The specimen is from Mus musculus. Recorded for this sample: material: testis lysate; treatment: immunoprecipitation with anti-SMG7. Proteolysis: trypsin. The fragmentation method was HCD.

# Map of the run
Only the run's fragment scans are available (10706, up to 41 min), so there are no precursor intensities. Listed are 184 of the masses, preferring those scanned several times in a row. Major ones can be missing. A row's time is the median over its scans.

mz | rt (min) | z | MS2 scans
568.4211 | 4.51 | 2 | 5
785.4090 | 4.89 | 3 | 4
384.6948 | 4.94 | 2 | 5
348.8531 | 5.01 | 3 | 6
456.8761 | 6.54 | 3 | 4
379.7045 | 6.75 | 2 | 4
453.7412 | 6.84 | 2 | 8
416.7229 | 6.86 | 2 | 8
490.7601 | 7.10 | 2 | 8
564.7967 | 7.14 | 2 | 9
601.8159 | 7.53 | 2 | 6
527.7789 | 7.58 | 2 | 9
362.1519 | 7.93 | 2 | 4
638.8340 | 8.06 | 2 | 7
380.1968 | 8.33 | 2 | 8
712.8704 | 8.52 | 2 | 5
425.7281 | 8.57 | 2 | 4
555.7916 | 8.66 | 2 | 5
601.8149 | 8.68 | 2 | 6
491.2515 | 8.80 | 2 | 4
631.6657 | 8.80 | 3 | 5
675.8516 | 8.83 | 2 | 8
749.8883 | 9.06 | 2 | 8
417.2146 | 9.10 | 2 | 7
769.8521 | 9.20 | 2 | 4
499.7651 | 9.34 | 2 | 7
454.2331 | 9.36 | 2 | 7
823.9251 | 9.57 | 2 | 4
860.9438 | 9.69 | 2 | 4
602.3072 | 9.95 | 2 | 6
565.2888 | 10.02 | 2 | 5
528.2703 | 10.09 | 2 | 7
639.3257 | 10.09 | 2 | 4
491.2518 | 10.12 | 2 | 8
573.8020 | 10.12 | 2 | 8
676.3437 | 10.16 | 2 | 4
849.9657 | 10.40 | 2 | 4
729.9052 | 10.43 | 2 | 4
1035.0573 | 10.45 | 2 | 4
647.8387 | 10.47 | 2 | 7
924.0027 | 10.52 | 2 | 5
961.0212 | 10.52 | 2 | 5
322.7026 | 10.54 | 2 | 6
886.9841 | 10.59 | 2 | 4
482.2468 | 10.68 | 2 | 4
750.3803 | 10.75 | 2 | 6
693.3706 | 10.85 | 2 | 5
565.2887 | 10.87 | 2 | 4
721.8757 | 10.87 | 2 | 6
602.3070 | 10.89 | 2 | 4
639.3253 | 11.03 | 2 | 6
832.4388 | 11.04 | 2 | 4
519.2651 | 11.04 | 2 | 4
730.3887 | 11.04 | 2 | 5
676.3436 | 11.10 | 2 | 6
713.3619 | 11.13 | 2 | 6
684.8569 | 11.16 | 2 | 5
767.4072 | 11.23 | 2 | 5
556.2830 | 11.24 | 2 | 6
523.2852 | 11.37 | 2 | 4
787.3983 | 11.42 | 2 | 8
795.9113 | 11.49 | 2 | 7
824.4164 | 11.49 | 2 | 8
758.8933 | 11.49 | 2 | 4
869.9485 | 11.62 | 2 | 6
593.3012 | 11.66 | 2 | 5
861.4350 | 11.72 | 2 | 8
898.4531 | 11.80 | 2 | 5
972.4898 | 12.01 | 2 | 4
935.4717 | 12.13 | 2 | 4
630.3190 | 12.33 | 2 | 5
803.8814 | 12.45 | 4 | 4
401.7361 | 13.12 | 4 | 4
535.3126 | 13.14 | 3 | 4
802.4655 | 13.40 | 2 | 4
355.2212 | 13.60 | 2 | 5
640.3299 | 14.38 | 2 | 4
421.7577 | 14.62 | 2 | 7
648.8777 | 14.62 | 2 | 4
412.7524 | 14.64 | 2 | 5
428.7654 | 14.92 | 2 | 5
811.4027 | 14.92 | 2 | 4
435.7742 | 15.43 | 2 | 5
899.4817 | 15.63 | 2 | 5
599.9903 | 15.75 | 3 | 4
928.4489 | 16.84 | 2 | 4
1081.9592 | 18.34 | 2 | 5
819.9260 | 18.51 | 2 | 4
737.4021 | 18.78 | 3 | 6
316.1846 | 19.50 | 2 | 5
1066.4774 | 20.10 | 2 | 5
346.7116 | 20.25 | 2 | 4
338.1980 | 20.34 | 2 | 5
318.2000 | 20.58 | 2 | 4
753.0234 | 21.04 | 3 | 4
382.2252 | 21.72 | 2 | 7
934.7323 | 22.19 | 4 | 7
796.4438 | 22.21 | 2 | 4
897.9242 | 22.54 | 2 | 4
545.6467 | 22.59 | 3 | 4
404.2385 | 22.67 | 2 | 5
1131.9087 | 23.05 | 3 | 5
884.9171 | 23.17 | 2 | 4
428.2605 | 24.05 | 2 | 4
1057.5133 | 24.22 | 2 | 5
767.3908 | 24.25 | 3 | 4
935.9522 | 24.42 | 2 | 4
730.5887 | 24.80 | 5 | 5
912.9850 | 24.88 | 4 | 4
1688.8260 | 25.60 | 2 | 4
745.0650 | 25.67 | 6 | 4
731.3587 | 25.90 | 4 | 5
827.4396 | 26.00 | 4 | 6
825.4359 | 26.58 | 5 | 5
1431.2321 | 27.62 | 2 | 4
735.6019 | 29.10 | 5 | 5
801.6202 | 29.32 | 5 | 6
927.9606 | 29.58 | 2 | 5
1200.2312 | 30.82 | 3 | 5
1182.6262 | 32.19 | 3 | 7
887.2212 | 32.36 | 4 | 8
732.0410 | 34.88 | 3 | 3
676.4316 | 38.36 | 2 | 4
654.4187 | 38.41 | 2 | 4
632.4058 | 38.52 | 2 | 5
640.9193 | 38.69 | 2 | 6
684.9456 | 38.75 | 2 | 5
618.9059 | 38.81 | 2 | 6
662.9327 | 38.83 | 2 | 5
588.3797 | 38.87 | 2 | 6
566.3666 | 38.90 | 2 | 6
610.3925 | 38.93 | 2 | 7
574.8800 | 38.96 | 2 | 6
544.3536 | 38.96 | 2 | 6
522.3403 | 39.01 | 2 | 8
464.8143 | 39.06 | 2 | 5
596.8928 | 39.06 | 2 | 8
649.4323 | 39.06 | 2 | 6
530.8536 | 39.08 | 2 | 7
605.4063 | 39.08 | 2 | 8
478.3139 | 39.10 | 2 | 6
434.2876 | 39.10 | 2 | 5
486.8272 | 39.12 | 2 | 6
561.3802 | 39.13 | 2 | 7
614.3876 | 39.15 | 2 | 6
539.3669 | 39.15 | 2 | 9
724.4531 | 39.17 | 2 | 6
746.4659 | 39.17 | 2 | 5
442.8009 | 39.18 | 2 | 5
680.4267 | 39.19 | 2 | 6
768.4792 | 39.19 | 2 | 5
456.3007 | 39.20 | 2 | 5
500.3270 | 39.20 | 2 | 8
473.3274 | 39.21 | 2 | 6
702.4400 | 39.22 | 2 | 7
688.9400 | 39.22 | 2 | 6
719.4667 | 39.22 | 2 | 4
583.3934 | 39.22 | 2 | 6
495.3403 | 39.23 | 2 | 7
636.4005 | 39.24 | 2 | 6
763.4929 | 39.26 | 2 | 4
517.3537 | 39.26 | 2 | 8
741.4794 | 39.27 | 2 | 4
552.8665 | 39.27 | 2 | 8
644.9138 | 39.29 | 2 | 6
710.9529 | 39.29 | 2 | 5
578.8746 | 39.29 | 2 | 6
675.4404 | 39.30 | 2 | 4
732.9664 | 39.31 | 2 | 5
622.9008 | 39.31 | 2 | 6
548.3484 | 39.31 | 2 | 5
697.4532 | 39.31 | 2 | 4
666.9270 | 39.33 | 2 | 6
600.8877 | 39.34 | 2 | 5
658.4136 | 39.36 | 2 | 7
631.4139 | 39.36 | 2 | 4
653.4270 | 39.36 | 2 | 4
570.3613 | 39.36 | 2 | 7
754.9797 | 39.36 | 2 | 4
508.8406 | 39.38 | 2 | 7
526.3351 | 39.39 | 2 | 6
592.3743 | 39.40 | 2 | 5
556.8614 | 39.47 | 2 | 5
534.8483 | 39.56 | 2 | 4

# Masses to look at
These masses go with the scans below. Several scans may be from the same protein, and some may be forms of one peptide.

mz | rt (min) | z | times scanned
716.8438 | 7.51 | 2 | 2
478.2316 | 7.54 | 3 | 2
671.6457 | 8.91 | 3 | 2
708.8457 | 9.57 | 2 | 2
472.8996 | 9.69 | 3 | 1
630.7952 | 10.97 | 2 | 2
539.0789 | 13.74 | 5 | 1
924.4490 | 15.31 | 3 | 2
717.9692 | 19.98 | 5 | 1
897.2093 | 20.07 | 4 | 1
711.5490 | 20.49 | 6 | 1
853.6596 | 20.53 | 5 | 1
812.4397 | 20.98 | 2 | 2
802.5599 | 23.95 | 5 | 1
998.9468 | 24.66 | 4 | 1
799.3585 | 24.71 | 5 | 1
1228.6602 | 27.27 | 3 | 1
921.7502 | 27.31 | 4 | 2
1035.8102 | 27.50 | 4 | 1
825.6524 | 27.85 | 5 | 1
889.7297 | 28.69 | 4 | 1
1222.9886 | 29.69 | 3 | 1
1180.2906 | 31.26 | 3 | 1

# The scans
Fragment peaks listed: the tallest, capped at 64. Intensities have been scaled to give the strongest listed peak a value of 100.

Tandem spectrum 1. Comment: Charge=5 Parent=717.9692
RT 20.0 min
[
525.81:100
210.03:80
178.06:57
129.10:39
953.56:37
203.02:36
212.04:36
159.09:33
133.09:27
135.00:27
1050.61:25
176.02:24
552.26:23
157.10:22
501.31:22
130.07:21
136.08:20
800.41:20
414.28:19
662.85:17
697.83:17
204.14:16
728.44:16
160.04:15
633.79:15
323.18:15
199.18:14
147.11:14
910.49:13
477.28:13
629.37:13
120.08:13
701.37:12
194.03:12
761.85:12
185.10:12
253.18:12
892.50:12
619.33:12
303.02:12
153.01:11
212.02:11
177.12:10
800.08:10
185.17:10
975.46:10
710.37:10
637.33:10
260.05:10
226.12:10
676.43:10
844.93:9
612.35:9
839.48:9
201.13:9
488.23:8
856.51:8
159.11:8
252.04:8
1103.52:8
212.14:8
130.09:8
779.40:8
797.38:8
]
Match: SPPHHSGFQQYQQADASKQLWNPPQVQSPLGK
Conf.: 90%
From: Nonsense-mediated mRNA decay factor SMG7 (Smg7, Q5RJH6)
Peak labels:
120.08	immonium F
129.10	y1-H2O
130.09	y1-NH3
136.08	immonium Y
147.11	y1
157.10	a2
159.09	immonium W
159.11	y3(2+)
185.10	b2
204.14	y2
226.12	int(PQ)
323.18	int(PPQ)
414.28	y4
477.28	y9(2+)
488.23	b9(2+)
501.31	y5
525.81	y10(2+)
552.26	b10(2+)
612.35	y6-NH3
629.37	y6
633.79	b11(2+)
697.83	b12(2+)
728.44	y7
761.85	b13(2+)
797.38	b14(2+)
839.48	y8-NH3
856.51	y8
953.56	y9
975.46	b9
1050.61	y10
1103.52	b10

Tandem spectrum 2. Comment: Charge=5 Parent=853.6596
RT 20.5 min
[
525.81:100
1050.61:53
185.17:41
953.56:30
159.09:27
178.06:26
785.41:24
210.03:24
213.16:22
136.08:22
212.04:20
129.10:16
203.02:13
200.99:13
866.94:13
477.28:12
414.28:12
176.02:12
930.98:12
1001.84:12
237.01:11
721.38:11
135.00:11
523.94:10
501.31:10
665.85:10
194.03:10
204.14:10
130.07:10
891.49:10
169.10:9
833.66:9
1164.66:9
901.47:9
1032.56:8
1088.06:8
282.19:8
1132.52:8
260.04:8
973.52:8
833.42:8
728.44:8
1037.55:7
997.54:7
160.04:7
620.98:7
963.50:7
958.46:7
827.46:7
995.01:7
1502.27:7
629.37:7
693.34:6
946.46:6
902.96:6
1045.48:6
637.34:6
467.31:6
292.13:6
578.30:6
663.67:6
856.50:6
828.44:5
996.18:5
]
Against scan 1, this peptide measures about 678.45 Da heavier. Recurring here: that scan's y5, y6, y7, y8, y9, y9(2+), y10 and y10(2+). Moved by the same mass, divided by the ion's charge: scan 1's b9(2+) to 827.46 (b16(2+) here), b10(2+) to 891.49 (b17(2+) here).
Match: VIPALGKSPPHHSGFQQYQQADASKQLWNPPQVQSPLGK
Conf.: 90%
From: Nonsense-mediated mRNA decay factor SMG7 (Smg7, Q5RJH6)
Peak labels:
129.10	y1-H2O
136.08	immonium Y
159.09	immonium W
169.10	int(PA)
185.17	a2
204.14	y2
213.16	b2
282.19	int(IPA)
292.13	int(QY)
414.28	y4
467.31	int(PALGK)
477.28	y9(2+)
501.31	y5
525.81	y10(2+)
629.37	y6
637.34	int(PPQVQS)
728.44	y7
827.46	b16(2+)
828.44	y22(3+)
856.50	y8
891.49	b17(2+)
953.56	y9
1032.56	y19(2+)
1050.61	y10
1164.66	y11

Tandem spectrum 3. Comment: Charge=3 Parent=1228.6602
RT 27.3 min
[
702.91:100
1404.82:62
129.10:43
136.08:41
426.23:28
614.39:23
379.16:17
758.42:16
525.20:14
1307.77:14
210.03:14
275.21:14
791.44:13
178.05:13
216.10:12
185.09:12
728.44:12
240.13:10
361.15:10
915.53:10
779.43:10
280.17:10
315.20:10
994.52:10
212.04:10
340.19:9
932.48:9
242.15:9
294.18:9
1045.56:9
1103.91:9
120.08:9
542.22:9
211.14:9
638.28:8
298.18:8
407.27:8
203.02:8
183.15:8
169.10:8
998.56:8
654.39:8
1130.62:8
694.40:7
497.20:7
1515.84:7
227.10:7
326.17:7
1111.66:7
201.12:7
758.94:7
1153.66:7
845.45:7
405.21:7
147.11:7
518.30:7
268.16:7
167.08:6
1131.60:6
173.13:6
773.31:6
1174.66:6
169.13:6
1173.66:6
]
Match: QSYYLQTQDPIKLFEPSLQPPVIQQQPLEKK
Conf.: 90%
From: Nonsense-mediated mRNA decay factor SMG7 (Smg7, Q5RJH6)
Peak labels:
120.08	immonium F
129.10	y1-H2O
136.08	immonium Y
147.11	y1
167.08	int(PS-H2O)
173.13	int(SL-CO)
183.15	int(PI-CO)
185.09	int(PS)
201.12	int(SL)
211.14	int(PI)
216.10	b2
227.10	int(EP)
242.15	int(LQ)
275.21	y2
280.17	int(PSL-H2O)
294.18	int(PPV)
298.18	int(PSL)
326.17	int(DPI)
340.19	int(PLE)
361.15	b3-H2O
379.16	b3
405.21	int(YLQ)
407.27	int(PPVI)
426.23	int(PSLQ)
518.30	int(KLFE)
525.20	b4-NH3
542.22	b4
614.39	y5
638.28	b5-NH3
654.39	y11(2+)
694.40	y12-NH3(2+)
702.91	y12(2+)
728.44	int(PIKLFE)
758.42	y13-NH3(2+)
915.53	y16(2+)
998.56	y8
1307.77	y11
1404.82	y12
1515.84	y13-NH3

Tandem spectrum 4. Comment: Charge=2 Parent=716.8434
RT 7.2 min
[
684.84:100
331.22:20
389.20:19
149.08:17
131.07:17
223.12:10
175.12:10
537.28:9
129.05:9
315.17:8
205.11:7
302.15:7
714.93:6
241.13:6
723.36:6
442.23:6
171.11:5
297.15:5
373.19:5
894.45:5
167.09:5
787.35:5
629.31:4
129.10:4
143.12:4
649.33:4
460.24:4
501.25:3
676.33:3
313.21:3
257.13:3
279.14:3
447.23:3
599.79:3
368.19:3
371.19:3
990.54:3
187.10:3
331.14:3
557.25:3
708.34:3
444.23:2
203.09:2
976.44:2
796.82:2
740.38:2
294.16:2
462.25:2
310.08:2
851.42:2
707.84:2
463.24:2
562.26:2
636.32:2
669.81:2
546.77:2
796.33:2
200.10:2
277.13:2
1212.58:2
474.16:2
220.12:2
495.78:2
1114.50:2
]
Match: AVMAQQPNM[+15.9949]DRR
Conf.: 99%
From: Nonsense-mediated mRNA decay factor SMG7 (Smg7, Q5RJH6)
Peak labels:
143.12	a2
171.11	b2
175.12	y1
302.15	b3
313.21	y2-H2O
331.22	y2
373.19	b4
501.25	b5
629.31	b6
684.84	parent-CH4SO(2+)
707.84	parent-H2O(2+)
708.34	parent-NH3(2+)
740.38	y6-CH4SO
787.35	y6-NH3
1114.50	y9-NH3

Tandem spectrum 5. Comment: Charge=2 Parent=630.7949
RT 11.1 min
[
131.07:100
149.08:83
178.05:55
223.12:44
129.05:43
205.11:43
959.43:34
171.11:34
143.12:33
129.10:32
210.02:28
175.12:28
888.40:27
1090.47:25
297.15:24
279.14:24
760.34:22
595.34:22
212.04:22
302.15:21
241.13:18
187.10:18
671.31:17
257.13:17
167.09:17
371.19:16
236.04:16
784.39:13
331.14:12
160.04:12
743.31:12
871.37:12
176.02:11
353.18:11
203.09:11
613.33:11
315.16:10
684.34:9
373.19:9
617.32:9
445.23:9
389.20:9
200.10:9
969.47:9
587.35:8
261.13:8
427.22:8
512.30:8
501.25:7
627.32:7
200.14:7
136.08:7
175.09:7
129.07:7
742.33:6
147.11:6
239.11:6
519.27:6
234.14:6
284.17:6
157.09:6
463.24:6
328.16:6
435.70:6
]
Relative to scan 4, this peptide measures about 172.10 Da lighter. Recurring here: that scan's b2, b3, b4, b5 and y1.
Match: AVMAQQPNMDR
Conf.: 99%
From: Nonsense-mediated mRNA decay factor SMG7 (Smg7, Q5RJH6)
Peak labels:
143.12	a2
171.11	b2
175.12	y1
302.15	b3
328.16	int(AQQ)
331.14	int(MAQ)
373.19	b4
435.70	y7-H2O(2+)
501.25	b5
742.33	y6-H2O
743.31	y6-NH3
760.34	y6
871.37	y7-NH3
888.40	y7
959.43	y8
1090.47	y9
Further peaks fit a co-eluting peptide: NLRGANGTDGAQTQKLGEENQGQLGNESHK, charge 5, m/z 631.11; its peaks: y1 147.11, y2 284.17, b5 512.30, y6 671.31, y7 784.39, y9 969.47

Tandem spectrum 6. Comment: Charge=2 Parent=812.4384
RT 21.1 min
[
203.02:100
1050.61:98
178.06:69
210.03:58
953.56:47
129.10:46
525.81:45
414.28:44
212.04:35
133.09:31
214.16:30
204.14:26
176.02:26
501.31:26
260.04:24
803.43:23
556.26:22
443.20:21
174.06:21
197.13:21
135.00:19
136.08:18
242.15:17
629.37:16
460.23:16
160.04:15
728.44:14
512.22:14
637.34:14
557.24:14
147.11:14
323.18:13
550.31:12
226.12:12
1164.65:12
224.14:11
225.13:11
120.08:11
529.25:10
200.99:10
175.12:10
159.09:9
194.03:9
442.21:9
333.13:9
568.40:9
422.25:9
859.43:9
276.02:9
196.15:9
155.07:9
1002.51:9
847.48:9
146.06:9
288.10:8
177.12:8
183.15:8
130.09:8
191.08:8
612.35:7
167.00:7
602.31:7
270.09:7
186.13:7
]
Relative to scan 1, the neutral mass is about 1961.95 Da lighter. Recurring here: that scan's y2, y4, y5, y6, y7, y9, y10 and y10(2+).
Match: QLW[+31.9898]NPPQVQSPLGK
Conf.: 90%
From: Nonsense-mediated mRNA decay factor SMG7 (Smg7, Q5RJH6)
Peak labels:
129.10	y1-H2O
130.09	y1-NH3
147.11	y1
159.09	immonium W
186.13	y2-H2O
204.14	y2
214.16	a2
224.14	b2-H2O
225.13	b2-NH3
226.12	int(PQ)
242.15	b2
323.18	int(PPQ)
333.13	int(W[+31.9898]N)
414.28	y4
422.25	int(PPQV)
442.21	b3-H2O
443.20	b3-NH3
460.23	b3
501.31	y5
525.81	y10(2+)
550.31	int(PPQVQ)
556.26	b4-H2O
557.24	b4-NH3
612.35	y6-NH3
629.37	y6
637.34	int(PPQVQS)
728.44	y7
803.43	parent-H2O(2+)
953.56	y9
1050.61	y10
1164.65	y11

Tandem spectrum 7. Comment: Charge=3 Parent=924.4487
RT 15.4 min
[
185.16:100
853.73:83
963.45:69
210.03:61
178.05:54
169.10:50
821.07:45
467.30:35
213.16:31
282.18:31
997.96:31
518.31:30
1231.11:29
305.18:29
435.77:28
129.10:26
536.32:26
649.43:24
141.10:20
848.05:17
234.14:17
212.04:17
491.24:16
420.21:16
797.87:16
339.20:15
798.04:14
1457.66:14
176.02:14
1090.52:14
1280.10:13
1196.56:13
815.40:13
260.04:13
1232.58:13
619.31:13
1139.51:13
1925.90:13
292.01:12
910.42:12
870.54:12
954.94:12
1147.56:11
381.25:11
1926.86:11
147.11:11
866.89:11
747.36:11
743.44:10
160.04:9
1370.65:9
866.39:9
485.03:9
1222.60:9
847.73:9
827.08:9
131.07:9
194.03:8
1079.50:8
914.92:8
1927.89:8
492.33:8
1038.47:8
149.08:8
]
Match: VIPALGKS[+79.9663]PPHHSGFQQYQQADASK
Conf.: 99%
From: Nonsense-mediated mRNA decay factor SMG7 (Smg7, Q5RJH6)
Peak labels:
129.10	y1-H2O
147.11	y1
185.16	a2
213.16	b2
234.14	y2
282.18	int(IPA)
305.18	y3
339.20	int(PALG)
381.25	b4
420.21	y4
467.30	int(PALGK)
491.24	y5
619.31	y6
747.36	y7
797.87	y14(2+)
853.73	y23(3+)
866.39	y15(2+)
866.89	y15(2+)+i
910.42	y8
914.92	y16(2+)
954.94	y17-NH3(2+)
963.45	y17(2+)
997.96	y18-H3PO4(2+)
1090.52	y20-H3PO4(2+)
1139.51	y20(2+)
1231.11	y23-H3PO4(2+)
1280.10	y23(2+)
1370.65	y12
1457.66	y13
1925.90	y17

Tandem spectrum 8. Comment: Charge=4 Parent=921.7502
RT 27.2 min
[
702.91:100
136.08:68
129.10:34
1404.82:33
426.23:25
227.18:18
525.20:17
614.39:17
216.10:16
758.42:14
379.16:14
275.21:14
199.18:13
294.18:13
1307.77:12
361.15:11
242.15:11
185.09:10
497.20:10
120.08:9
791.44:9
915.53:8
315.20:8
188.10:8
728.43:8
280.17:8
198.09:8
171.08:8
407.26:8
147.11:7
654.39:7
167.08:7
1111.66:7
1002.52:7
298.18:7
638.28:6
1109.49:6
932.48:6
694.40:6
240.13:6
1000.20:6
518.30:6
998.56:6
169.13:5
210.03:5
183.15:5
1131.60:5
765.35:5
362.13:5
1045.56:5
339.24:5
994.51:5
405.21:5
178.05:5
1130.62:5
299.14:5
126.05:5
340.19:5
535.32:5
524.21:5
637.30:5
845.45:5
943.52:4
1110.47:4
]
The same neutral mass as scan 3, at another charge and at about the same time. Shared peaks include that scan's y2, y5, y8, y11, y11(2+), y12, y12(2+) and y16(2+).
Match: QSYYLQTQDPIKLFEPSLQPPVIQQQPLEKK
Conf.: 90%
From: Nonsense-mediated mRNA decay factor SMG7 (Smg7, Q5RJH6)
Peak labels:
120.08	immonium F
129.10	y1-H2O
136.08	immonium Y
147.11	y1
167.08	int(PS-H2O)
185.09	int(PS)
188.10	a2
198.09	b2-H2O
216.10	b2
242.15	int(LQ)
275.21	y2
280.17	int(PSL-H2O)
294.18	int(PPV)
298.18	int(PSL)
339.24	int(PIK)
340.19	int(PLE)
361.15	b3-H2O
362.13	b3-NH3
379.16	b3
405.21	int(YLQ)
407.26	int(PPVI)
426.23	int(PSLQ)
518.30	int(KLFE)
524.21	b4-H2O
525.20	b4-NH3
535.32	int(PPVIQ)
614.39	y5
637.30	b5-H2O
638.28	b5-NH3
654.39	y11(2+)
694.40	y12-NH3(2+)
702.91	y12(2+)
728.43	int(PIKLFE)
758.42	y13-NH3(2+)
765.35	b6-H2O
915.53	y16(2+)
998.56	y8
1109.49	b9-H2O
1110.47	b9-NH3
1307.77	y11
1404.82	y12

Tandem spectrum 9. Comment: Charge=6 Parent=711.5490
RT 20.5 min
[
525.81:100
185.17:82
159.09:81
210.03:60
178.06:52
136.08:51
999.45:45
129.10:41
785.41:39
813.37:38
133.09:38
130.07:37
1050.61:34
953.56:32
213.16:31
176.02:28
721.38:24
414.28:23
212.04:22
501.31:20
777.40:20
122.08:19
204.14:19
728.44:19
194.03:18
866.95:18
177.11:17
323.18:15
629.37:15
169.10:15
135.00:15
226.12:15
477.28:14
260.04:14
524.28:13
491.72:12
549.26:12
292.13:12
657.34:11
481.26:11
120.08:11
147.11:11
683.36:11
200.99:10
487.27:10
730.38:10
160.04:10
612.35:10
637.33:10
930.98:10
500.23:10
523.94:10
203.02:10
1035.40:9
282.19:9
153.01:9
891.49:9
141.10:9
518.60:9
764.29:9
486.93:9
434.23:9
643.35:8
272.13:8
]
Same neutral mass as scan 2, in a different charge state and at about the same time. The peaks in common include that scan's y4, y5, y6, y7, y9, y9(2+), y10 and y10(2+).
Match: VIPALGKSPPHHSGFQQYQQADASKQLWNPPQVQSPLGK
Conf.: 60%
From: Nonsense-mediated mRNA decay factor SMG7 (Smg7, Q5RJH6), if the peptide is right
Peak labels:
120.08	immonium F
129.10	y1-H2O
136.08	immonium Y
147.11	y1
159.09	immonium W
185.17	a2
204.14	y2
213.16	b2
282.19	int(IPA)
323.18	int(PPQ)
414.28	y4
477.28	y9(2+)
501.31	y5
525.81	y10(2+)
629.37	y6
728.44	y7
891.49	b17(2+)
953.56	y9
1050.61	y10
Further peaks fit a co-eluting peptide: QYANDNGVDGVWTYDDATK, charge 3, m/z 711.32; its peaks: b2 292.13, y4 434.23, y5 549.26, y7 813.37, y8 999.45

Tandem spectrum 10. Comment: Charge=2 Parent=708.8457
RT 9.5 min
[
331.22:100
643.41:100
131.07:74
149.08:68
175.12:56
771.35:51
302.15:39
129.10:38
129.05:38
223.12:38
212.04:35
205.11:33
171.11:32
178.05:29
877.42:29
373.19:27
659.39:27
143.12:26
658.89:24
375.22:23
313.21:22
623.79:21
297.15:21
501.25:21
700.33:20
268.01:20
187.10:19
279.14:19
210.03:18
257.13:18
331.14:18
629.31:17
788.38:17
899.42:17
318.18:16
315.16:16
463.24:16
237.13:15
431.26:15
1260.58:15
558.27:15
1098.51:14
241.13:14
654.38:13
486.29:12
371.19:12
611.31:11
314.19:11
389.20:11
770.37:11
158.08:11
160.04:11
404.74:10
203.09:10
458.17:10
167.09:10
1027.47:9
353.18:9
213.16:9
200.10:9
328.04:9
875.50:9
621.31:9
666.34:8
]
Against scan 4, this peptide measures about 16.00 Da lighter. Shared peaks include scan 4's b2, b3, b4, b5, b6, y1 and y2.
Match: AVMAQQPNMDRR
Conf.: 99%
From: Nonsense-mediated mRNA decay factor SMG7 (Smg7, Q5RJH6)
Peak labels:
143.12	a2
171.11	b2
175.12	y1
302.15	b3
313.21	y2-H2O
314.19	y2-NH3
331.14	int(MAQ)
331.22	y2
373.19	b4
458.17	int(PNMD)
501.25	b5
558.27	y9(2+)
623.79	y10(2+)
629.31	b6
700.33	parent-NH3(2+)
770.37	y6-H2O
771.35	y6-NH3
788.38	y6
899.42	y7-NH3
1027.47	y8-NH3
1098.51	y9-NH3

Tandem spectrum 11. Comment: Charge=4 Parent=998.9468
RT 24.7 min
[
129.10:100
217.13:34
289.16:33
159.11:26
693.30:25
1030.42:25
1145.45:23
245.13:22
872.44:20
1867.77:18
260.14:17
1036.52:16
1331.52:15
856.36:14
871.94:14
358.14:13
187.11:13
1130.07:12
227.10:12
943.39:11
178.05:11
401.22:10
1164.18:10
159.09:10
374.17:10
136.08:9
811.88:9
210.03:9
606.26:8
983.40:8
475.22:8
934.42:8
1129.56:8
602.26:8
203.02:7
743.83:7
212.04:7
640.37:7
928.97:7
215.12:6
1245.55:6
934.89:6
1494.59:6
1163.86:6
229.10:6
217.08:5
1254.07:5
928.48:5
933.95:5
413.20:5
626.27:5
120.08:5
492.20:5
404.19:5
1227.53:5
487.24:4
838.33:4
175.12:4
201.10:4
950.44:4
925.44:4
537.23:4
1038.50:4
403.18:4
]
Match: MKPFPMEPYNHNPSEVKVPEFYWDSSYSMADNR
Conf.: 98%
From: Nonsense-mediated mRNA decay factor SMG7 (Smg7, Q5RJH6)
Peak labels:
120.08	immonium F
136.08	immonium Y
159.09	immonium W
175.12	y1
260.14	b2
289.16	y2
358.14	int(PME)
374.17	int(PEF)
404.19	y3
413.20	int(PSEV)
475.22	y4
487.24	b4-NH3
537.23	int(PEFY)
602.26	int(PFPME)
606.26	y5
626.27	int(PYNHN)
640.37	int(PSEVKV)
693.30	y6
743.83	b12(2+)
856.36	y7
943.39	y8
1030.42	y9
1145.45	y10
1245.55	y21-NH3(2+)
1254.07	y21(2+)
1331.52	y11
1494.59	y12
1867.77	y15

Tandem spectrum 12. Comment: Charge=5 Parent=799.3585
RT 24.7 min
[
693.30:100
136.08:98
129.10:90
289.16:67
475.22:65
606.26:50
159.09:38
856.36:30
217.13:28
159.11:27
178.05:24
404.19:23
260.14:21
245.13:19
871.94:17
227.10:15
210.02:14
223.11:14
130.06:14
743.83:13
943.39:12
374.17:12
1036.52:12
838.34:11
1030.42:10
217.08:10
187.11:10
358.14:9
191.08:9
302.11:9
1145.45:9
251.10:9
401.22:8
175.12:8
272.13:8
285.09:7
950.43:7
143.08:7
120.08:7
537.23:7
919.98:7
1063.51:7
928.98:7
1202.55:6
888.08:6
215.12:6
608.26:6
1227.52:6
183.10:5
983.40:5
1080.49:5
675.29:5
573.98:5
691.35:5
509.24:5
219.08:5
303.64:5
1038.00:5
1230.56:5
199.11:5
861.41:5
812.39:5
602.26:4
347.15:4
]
The same neutral mass as scan 11, in a different charge state and at about the same time. Recurring here: scan 11's y3, y4, y5, y6, y7, y8, y9 and y10.
Match: MKPFPMEPYNHNPSEVKVPEFYWDSSYSMADNR
Conf.: 90%
From: Nonsense-mediated mRNA decay factor SMG7 (Smg7, Q5RJH6)
Peak labels:
120.08	immonium F
136.08	immonium Y
159.09	immonium W
175.12	y1
191.08	int(SM-CO)
199.11	int(EP-CO)
217.08	int(SE)
217.13	int(PF-CO)
219.08	int(SM)
223.11	int(SY-CO)
227.10	int(EP)
245.13	int(PF)
251.10	int(SY)
260.14	b2
272.13	y2-NH3
289.16	y2
302.11	int(WD)
303.64	y5(2+)
347.15	y6(2+)
358.14	int(PME)
374.17	int(PEF)
404.19	y3
475.22	y4
537.23	int(PEFY)
602.26	int(PFPME)
606.26	y5
675.29	y6-H2O
693.30	y6
743.83	b12(2+)
838.34	int(PEFYWD)
856.36	y7
861.41	b7
888.08	b22(3+)
943.39	y8
1030.42	y9
1063.51	b18(2+)
1145.45	y10

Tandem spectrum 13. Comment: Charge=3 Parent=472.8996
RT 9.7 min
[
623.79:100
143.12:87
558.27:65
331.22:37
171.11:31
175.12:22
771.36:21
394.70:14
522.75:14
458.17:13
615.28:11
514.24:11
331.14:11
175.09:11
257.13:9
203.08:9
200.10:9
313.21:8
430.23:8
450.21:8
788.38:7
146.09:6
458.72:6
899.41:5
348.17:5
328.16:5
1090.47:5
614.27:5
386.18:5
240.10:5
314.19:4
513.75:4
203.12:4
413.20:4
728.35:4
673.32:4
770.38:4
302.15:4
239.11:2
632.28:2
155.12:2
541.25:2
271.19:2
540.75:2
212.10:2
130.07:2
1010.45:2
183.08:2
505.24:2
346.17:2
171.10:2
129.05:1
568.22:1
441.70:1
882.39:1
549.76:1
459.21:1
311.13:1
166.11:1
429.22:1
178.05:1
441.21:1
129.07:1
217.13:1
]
Same neutral mass as scan 10, in a different charge state and at about the same time. Recurring here: scan 10's b2, b3, y1, y2, y6, y9(2+) and y10(2+).
Match: AVMAQQPNMDRR
Conf.: 99%
From: Nonsense-mediated mRNA decay factor SMG7 (Smg7, Q5RJH6)
Peak labels:
143.12	a2
166.11	y2(2+)
171.11	b2
175.09	int(MA-CO)
175.12	y1
200.10	int(AQ)
203.08	int(MA)
212.10	int(PN)
257.13	int(QQ)
302.15	b3
313.21	y2-H2O
314.19	y2-NH3
328.16	int(AQQ)
331.14	int(MAQ)
331.22	y2
346.17	y5(2+)
386.18	y6-NH3(2+)
394.70	y6(2+)
429.22	y3-NH3
450.21	y7-NH3(2+)
458.17	int(PNMD)
458.72	y7(2+)
513.75	y8-H2O(2+)
514.24	y8-NH3(2+)
522.75	y8(2+)
549.76	y9-NH3(2+)
558.27	y9(2+)
614.27	int(PNMDR)
615.28	y10-NH3(2+)
623.79	y10(2+)
673.32	y11(2+)
771.36	y6-NH3
788.38	y6
899.41	y7-NH3

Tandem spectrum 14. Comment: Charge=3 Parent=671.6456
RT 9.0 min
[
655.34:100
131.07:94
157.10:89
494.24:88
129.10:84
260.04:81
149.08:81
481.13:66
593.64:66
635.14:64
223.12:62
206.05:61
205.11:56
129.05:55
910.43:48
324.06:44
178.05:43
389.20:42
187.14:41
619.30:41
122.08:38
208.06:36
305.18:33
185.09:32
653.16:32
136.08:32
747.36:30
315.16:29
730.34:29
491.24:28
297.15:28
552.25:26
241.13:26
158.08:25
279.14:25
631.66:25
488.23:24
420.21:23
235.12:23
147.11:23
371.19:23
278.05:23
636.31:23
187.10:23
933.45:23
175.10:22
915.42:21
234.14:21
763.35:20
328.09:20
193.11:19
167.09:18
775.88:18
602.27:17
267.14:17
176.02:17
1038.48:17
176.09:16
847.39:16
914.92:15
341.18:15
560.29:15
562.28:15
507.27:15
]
Relative to scan 1, this peptide measures about 1572.89 Da lighter. The peaks in common include scan 1's b2, b9(2+), b10(2+) and y1.
Match: SPPHHSGFQQYQQADASK
Conf.: 99%
From: Nonsense-mediated mRNA decay factor SMG7 (Smg7, Q5RJH6)
Peak labels:
129.10	y1-H2O
136.08	immonium Y
147.11	y1
157.10	a2
185.09	b2
234.14	y2
305.18	y3
420.21	y4
488.23	b9(2+)
491.24	y5
552.25	b10(2+)
602.27	y6-NH3
619.30	y6
730.34	y7-NH3
747.36	y7
847.39	b8
910.43	y8
914.92	y16(2+)
915.42	y16(2+)+i
1038.48	y9

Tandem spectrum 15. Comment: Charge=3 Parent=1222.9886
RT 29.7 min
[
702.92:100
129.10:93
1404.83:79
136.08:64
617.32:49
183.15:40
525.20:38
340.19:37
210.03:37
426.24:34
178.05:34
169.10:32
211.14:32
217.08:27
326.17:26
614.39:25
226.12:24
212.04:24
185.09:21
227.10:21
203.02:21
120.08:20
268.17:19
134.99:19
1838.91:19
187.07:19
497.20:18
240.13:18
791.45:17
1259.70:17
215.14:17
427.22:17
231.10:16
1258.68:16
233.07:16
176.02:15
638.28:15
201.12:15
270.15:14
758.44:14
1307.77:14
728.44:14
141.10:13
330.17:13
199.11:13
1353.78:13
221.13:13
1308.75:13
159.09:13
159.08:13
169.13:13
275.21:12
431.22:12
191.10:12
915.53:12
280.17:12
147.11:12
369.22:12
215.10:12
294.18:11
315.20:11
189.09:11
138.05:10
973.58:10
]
Relative to scan 3, this peptide measures about 17.01 Da lighter. Recurring here: scan 3's y1, y2, y5, y11, y12, y12(2+) and y16(2+). Shifted by that mass: that scan's b4 to 525.20.
Match: [-17.0265]-QSYYLQTQDPIKLFEPSLQPPVIQQQPLEKK
Conf.: 90%
From: Nonsense-mediated mRNA decay factor SMG7 (Smg7, Q5RJH6)
Peak labels:
120.08	immonium F
129.10	y1-H2O
136.08	immonium Y
147.11	y1
275.21	y2
294.18	int(PPV)
326.17	int(DPI)
340.19	int(PLE)
426.24	int(PSLQ)
427.22	int(EPSL)
497.20	a4
525.20	b4
614.39	y5
638.28	b5
702.92	y12(2+)
758.44	y13-NH3(2+)
915.53	y16(2+)
1307.77	y11
1404.83	y12

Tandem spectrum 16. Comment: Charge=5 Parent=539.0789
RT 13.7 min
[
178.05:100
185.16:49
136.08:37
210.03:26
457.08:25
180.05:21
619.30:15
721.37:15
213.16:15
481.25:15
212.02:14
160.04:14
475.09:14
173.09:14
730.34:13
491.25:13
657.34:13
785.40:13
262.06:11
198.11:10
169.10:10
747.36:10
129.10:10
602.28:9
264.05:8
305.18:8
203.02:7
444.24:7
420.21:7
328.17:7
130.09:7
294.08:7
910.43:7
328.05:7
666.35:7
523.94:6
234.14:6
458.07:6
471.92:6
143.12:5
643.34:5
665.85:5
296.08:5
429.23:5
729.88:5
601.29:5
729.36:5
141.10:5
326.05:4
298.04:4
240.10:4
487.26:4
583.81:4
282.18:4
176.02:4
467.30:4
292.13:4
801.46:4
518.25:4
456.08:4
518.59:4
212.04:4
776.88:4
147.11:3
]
Compared with scan 7, the neutral mass is about 79.97 Da lighter. Shared peaks include that scan's y1, y2, y3, y4, y5, y6, y7 and y8.
Match: VIPALGKSPPHHSGFQQYQQADASK
Conf.: 90%
From: Nonsense-mediated mRNA decay factor SMG7 (Smg7, Q5RJH6)
Peak labels:
129.10	y1-H2O
130.09	y1-NH3
136.08	immonium Y
147.11	y1
185.16	a2
213.16	b2
234.14	y2
282.18	int(IPA)
292.13	int(SGF)
305.18	y3
420.21	y4
467.30	int(PALGK)
491.25	y5
601.29	y6-H2O
602.28	y6-NH3
619.30	y6
729.36	y7-H2O
730.34	y7-NH3
747.36	y7
910.43	y8

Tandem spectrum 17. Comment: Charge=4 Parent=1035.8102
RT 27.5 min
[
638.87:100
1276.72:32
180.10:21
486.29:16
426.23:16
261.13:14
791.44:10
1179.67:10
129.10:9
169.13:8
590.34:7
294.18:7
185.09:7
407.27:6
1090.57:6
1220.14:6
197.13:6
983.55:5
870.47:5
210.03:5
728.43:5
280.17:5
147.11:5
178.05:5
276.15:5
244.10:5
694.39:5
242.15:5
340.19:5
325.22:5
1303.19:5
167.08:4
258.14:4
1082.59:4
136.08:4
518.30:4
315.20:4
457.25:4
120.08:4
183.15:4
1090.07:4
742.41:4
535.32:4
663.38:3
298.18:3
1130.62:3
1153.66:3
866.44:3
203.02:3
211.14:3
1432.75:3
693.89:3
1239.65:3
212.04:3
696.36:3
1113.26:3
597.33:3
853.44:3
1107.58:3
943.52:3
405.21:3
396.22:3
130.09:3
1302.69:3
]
Match: IM[+15.9949]PVKQSYYLQTQDPIKLFEPSLQPPVIQQQPLEK
Conf.: 90%
From: Nonsense-mediated mRNA decay factor SMG7 (Smg7, Q5RJH6)
Peak labels:
120.08	immonium F
129.10	y1-H2O
130.09	y1-NH3
136.08	immonium Y
147.11	y1
167.08	int(PS-H2O)
183.15	int(PI-CO)
185.09	int(PS)
197.13	b2-CH4SO
211.14	int(PI)
242.15	int(LQ)
258.14	y2-H2O
261.13	b2
276.15	y2
280.17	int(PSL-H2O)
294.18	b3-CH4SO
298.18	int(PSL)
325.22	int(PVK)
340.19	int(PLE)
405.21	int(YLQ)
407.27	int(PPVI)
426.23	int(PSLQ)
457.25	b4
486.29	y4
518.30	int(KLFE)
535.32	int(PPVIQ)
590.34	y10(2+)
597.33	y5-NH3
638.87	y11(2+)
663.38	int(PPVIQQ)
693.89	y12-H2O(2+)
694.39	int(PVIQQQ)
728.43	int(PIKLFE)
742.41	y6
853.44	y7-NH3
870.47	y7
983.55	y8
1179.67	y10
1220.14	b20(2+)
1239.65	b10
1276.72	y11
1432.75	b24(2+)

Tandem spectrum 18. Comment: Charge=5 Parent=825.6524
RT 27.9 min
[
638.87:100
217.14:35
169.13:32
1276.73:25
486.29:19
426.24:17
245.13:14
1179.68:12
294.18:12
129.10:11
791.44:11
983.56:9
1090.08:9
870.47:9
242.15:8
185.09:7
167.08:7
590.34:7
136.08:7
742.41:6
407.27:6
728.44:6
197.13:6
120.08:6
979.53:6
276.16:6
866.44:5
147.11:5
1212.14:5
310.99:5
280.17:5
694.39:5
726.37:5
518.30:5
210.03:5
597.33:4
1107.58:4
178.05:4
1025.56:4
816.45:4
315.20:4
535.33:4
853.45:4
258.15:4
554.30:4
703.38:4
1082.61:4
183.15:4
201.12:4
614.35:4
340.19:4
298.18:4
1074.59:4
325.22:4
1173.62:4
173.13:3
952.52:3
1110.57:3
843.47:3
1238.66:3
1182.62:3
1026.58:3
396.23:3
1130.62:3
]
Relative to scan 17, the neutral mass is about 15.99 Da lighter. Shared peaks include that scan's y4, y6, y7, y8, y10, y10(2+), y11 and y11(2+). Moved by the same mass, divided by the ion's charge: that scan's b2 to 245.13, b20(2+) to 1212.14.
Match: IMPVKQSYYLQTQDPIKLFEPSLQPPVIQQQPLEK
Conf.: 90%
From: Nonsense-mediated mRNA decay factor SMG7 (Smg7, Q5RJH6)
Peak labels:
120.08	immonium F
129.10	y1-H2O
136.08	immonium Y
147.11	y1
167.08	int(PS-H2O)
169.13	int(PV-CO)
173.13	int(SL-CO)
185.09	int(PS)
197.13	int(PV)
201.12	int(SL)
217.14	a2
242.15	int(LQ)
245.13	b2
258.15	y2-H2O
276.16	y2
280.17	int(PSL-H2O)
294.18	int(PPV)
298.18	int(PSL)
325.22	int(PVK)
340.19	int(PLE)
407.27	int(PPVI)
426.24	int(PSLQ)
486.29	y4
518.30	int(KLFE)
535.33	int(PPVIQ)
590.34	y10(2+)
597.33	y5-NH3
614.35	y5
638.87	y11(2+)
694.39	int(PVIQQQ)
703.38	int(PVKQSY)
728.44	int(PIKLFE)
742.41	y6
853.45	y7-NH3
870.47	y7
983.56	y8
1082.61	y9
1110.57	b9
1179.68	y10
1212.14	b20(2+)
1276.73	y11

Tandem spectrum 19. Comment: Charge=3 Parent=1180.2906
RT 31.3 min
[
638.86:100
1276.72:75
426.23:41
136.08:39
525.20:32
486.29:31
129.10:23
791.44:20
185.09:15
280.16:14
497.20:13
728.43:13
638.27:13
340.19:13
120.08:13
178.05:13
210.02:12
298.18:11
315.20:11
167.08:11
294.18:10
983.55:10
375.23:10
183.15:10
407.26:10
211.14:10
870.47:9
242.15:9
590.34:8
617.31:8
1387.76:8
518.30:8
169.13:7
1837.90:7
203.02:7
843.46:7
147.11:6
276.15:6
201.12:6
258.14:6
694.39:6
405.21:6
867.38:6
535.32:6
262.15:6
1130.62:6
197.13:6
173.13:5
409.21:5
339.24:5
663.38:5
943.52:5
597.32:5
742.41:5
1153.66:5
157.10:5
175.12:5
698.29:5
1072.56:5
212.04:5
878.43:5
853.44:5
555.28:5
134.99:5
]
Compared with scan 15, this peptide measures about 128.09 Da lighter. Shared peaks include that scan's b4 and y1. Moved by the same mass, divided by the ion's charge: that scan's y5 to 486.29 (y4 here), y12 to 1276.72 (y11 here), y12(2+) to 638.86 (y11(2+) here).
Match: [-17.0265]-QSYYLQTQDPIKLFEPSLQPPVIQQQPLEK
Conf.: 90%
From: Nonsense-mediated mRNA decay factor SMG7 (Smg7, Q5RJH6)
Peak labels:
120.08	immonium F
129.10	y1-H2O
136.08	immonium Y
147.11	y1
157.10	int(PS-CO)
167.08	int(PS-H2O)
169.13	int(PV-CO)
173.13	int(SL-CO)
183.15	int(PI-CO)
185.09	int(PS)
197.13	int(PV)
201.12	int(SL)
211.14	int(PI)
242.15	int(LQ)
258.14	y2-H2O
276.15	y2
280.16	int(PSL-H2O)
294.18	int(PPV)
298.18	int(PSL)
339.24	int(PIK)
340.19	int(PLE)
405.21	int(YLQ)
407.26	int(PPVI)
426.23	int(PSLQ)
486.29	y4
497.20	a4
518.30	int(KLFE)
525.20	b4
535.32	int(PPVIQ)
590.34	y10(2+)
597.32	y5-NH3
638.86	y11(2+)
663.38	int(PPVIQQ)
694.39	int(PVIQQQ)
728.43	int(PIKLFE)
742.41	y6
853.44	y7-NH3
867.38	b7
870.47	y7
983.55	y8
1276.72	y11
1387.76	y12-NH3
1837.90	b15

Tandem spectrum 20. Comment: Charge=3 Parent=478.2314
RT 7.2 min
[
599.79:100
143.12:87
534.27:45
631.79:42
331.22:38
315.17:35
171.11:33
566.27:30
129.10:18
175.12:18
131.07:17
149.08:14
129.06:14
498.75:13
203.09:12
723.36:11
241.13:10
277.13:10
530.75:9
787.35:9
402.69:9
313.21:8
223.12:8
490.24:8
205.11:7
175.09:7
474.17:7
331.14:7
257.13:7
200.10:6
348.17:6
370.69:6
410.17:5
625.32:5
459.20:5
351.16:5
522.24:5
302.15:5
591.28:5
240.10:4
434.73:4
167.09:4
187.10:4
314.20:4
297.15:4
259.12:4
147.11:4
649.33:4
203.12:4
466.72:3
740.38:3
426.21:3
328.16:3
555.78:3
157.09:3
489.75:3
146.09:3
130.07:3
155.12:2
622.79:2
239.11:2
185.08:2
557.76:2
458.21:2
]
The same neutral mass as scan 4, at another charge and at about the same time. Recurring here: scan 4's b2, b3, y1 and y2.
Match: AVMAQQPNM[+15.9949]DRR
Conf.: 99%
From: Nonsense-mediated mRNA decay factor SMG7 (Smg7, Q5RJH6)
Peak labels:
143.12	a2
171.11	b2
175.12	y1
302.15	b3
313.21	y2-H2O
314.20	y2-NH3
328.16	int(AQQ)
331.14	int(MAQ)
331.22	y2
370.69	y6-CH4SO(2+)
402.69	y6(2+)
434.73	y7-CH4SO(2+)
458.21	y7-NH3(2+)
459.20	int(MAQQ)
466.72	y7(2+)
474.17	int(PNM[+15.9949]D)
498.75	y8-CH4SO(2+)
522.24	y8-NH3(2+)
530.75	y8(2+)
534.27	y9-CH4SO(2+)
557.76	y9-NH3(2+)
566.27	y9(2+)
599.79	y10-CH4SO(2+)
622.79	y10-H2O(2+)
631.79	y10(2+)
740.38	y6-CH4SO
787.35	y6-NH3

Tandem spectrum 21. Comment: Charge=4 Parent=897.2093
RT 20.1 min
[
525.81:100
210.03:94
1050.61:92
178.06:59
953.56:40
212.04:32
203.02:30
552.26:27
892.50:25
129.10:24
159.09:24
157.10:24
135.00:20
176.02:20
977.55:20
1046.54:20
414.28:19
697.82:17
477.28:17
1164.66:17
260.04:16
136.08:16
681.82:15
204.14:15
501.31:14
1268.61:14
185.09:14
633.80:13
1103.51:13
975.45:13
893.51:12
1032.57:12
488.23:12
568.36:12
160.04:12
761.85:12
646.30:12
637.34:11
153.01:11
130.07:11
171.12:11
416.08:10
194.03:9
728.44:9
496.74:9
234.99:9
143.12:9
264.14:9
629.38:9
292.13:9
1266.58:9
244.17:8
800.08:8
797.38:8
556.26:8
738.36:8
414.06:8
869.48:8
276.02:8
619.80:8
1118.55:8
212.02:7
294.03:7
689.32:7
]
Same neutral mass as scan 1, at another charge and at about the same time. Shared peaks include scan 1's y4, y5, y6, y7, y9, y9(2+), y10 and y10(2+).
Match: SPPHHSGFQQYQQADASKQLWNPPQVQSPLGK
Conf.: 90%
From: Nonsense-mediated mRNA decay factor SMG7 (Smg7, Q5RJH6)
Peak labels:
129.10	y1-H2O
136.08	immonium Y
143.12	int(LG-CO)
157.10	a2
159.09	immonium W
171.12	int(LG)
185.09	b2
204.14	y2
264.14	b3-H2O
292.13	int(QY)
414.28	y4
477.28	y9(2+)
488.23	b9(2+)
501.31	y5
525.81	y10(2+)
552.26	b10(2+)
556.26	b5
629.38	y6
633.80	b11(2+)
637.34	int(PPQVQS)
689.32	b12-NH3(2+)
697.82	b12(2+)
728.44	y7
761.85	b13(2+)
797.38	b14(2+)
953.56	y9
975.45	b9
1050.61	y10
1103.51	b10
1118.55	b20(2+)
1164.66	y11
1266.58	b11
1268.61	b22(2+)

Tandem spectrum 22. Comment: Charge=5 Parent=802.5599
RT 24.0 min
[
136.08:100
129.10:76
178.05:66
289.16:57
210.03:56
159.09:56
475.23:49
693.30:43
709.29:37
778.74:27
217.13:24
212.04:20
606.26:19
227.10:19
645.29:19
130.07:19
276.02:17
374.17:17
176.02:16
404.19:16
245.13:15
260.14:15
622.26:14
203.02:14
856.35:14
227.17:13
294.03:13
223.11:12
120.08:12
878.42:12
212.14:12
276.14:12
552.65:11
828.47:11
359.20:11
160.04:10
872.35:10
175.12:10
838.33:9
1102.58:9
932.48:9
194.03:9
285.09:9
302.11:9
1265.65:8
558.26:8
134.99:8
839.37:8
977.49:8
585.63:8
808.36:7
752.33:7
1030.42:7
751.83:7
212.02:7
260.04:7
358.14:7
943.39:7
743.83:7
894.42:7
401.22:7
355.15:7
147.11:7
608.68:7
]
Relative to scan 11, this peptide measures about 16.01 Da heavier. The peaks in common include scan 11's y2, y3, y4, y5, y6, y7, y8 and y9. Moved by the same mass, divided by the ion's charge: that scan's b12(2+) to 751.83.
Match: MKPFPM[+15.9949]EPYNHNPSEVKVPEFYWDSSYSMADNR
Conf.: 75%
Lower-ranked matches: M[+15.9949]KPFPMEPYNHNPSEVKVPEFYWDSSYSMADNR 10%
The peaks do not settle the modification site.
From: Nonsense-mediated mRNA decay factor SMG7 (Smg7, Q5RJH6)
Peak labels (best match):
120.08	immonium F
136.08	immonium Y
159.09	immonium W
175.12	y1
260.14	b2
289.16	y2
374.17	int(PEF)
404.19	y3
475.23	y4
606.26	y5
693.30	y6
751.83	b12(2+)
752.33	b12(2+)+i
856.35	y7
943.39	y8
1030.42	y9

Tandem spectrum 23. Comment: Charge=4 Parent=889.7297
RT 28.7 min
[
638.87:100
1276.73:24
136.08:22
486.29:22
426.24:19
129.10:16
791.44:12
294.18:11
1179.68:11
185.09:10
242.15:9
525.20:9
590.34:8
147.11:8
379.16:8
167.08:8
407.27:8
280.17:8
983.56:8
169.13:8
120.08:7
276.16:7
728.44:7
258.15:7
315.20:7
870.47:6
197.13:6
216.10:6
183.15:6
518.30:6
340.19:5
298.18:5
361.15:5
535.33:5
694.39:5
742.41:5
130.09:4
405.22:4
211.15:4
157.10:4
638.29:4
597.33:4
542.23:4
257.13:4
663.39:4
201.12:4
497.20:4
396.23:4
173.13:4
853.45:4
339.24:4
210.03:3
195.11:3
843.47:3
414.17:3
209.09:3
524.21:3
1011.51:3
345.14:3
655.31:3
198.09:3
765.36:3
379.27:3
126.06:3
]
Relative to scan 19, the neutral mass is about 17.04 Da heavier. The peaks in common include scan 19's y2, y4, y6, y7, y8, y10(2+), y11 and y11(2+). Shifted by that mass: that scan's b4 to 542.23.
Match: QSYYLQTQDPIKLFEPSLQPPVIQQQPLEK
Conf.: 90%
From: Nonsense-mediated mRNA decay factor SMG7 (Smg7, Q5RJH6)
Peak labels:
120.08	immonium F
129.10	y1-H2O
130.09	y1-NH3
136.08	immonium Y
147.11	y1
157.10	int(PS-CO)
167.08	int(PS-H2O)
169.13	int(PV-CO)
173.13	int(SL-CO)
183.15	int(PI-CO)
185.09	int(PS)
195.11	int(PP)
197.13	int(PV)
198.09	b2-H2O
201.12	int(SL)
211.15	int(PI)
216.10	b2
242.15	int(LQ)
257.13	int(QQ)
258.15	y2-H2O
276.16	y2
280.17	int(PSL-H2O)
294.18	int(PPV)
298.18	int(PSL)
339.24	int(PIK)
340.19	int(PLE)
345.14	int(TQD)
361.15	b3-H2O
379.16	b3
405.22	int(YLQ)
407.27	int(PPVI)
414.17	int(SYY)
426.24	int(PSLQ)
486.29	y4
518.30	int(KLFE)
524.21	b4-H2O
525.20	b4-NH3
535.33	int(PPVIQ)
542.23	b4
590.34	y10(2+)
597.33	y5-NH3
638.29	b5-NH3
638.87	y11(2+)
655.31	b5
663.39	int(PPVIQQ)
694.39	int(PVIQQQ)
728.44	int(PIKLFE)
742.41	y6
765.36	b6-H2O
853.45	y7-NH3
870.47	y7
983.56	y8
1011.51	b17-NH3(2+)
1179.68	y10
1276.73	y11

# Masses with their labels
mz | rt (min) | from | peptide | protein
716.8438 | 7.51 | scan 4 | AVMAQQPNM[+15.9949]DRR | Smg7
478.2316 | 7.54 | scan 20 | AVMAQQPNM[+15.9949]DRR | Smg7
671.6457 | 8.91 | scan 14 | SPPHHSGFQQYQQADASK | Smg7
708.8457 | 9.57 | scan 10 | AVMAQQPNMDRR | Smg7
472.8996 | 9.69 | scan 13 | AVMAQQPNMDRR | Smg7
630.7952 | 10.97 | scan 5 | AVMAQQPNMDR | Smg7
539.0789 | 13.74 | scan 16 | VIPALGKSPPHHSGFQQYQQADASK | Smg7
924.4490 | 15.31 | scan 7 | VIPALGKS[+79.9663]PPHHSGFQQYQQADASK | Smg7
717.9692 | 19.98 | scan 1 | SPPHHSGFQQYQQADASKQLWNPPQVQSPLGK | Smg7
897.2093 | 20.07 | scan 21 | SPPHHSGFQQYQQADASKQLWNPPQVQSPLGK | Smg7
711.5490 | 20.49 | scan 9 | VIPALGKSPPHHSGFQQYQQADASKQLWNPPQVQSPLGK (uncertain) | Smg7, if the peptide is right
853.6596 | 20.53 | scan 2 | VIPALGKSPPHHSGFQQYQQADASKQLWNPPQVQSPLGK | Smg7
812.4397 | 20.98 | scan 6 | QLW[+31.9898]NPPQVQSPLGK | Smg7
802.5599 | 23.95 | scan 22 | MKPFPM[+15.9949]EPYNHNPSEVKVPEFYWDSSYSMADNR (site uncertain) | Smg7
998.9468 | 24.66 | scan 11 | MKPFPMEPYNHNPSEVKVPEFYWDSSYSMADNR | Smg7
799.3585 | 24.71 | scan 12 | MKPFPMEPYNHNPSEVKVPEFYWDSSYSMADNR | Smg7
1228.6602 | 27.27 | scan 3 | QSYYLQTQDPIKLFEPSLQPPVIQQQPLEKK | Smg7
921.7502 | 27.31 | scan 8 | QSYYLQTQDPIKLFEPSLQPPVIQQQPLEKK | Smg7
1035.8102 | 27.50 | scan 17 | IM[+15.9949]PVKQSYYLQTQDPIKLFEPSLQPPVIQQQPLEK | Smg7
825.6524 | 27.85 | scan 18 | IMPVKQSYYLQTQDPIKLFEPSLQPPVIQQQPLEK | Smg7
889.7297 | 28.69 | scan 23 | QSYYLQTQDPIKLFEPSLQPPVIQQQPLEK | Smg7
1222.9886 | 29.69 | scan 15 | [-17.0265]-QSYYLQTQDPIKLFEPSLQPPVIQQQPLEKK | Smg7
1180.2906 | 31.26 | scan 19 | [-17.0265]-QSYYLQTQDPIKLFEPSLQPPVIQQQPLEK | Smg7

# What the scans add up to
- Scans 1, 2, 3, 4, 5, 6, 7, 8, 10, 11, 12, 13, 14, 15, 16, 17, 18, 19, 20, 21, 22 and 23: 11 peptides of Nonsense-mediated mRNA decay factor SMG7 (Smg7, Q5RJH6). These scans cover residues 725-844 of its 1138 residues. Scan 9 may belong here too.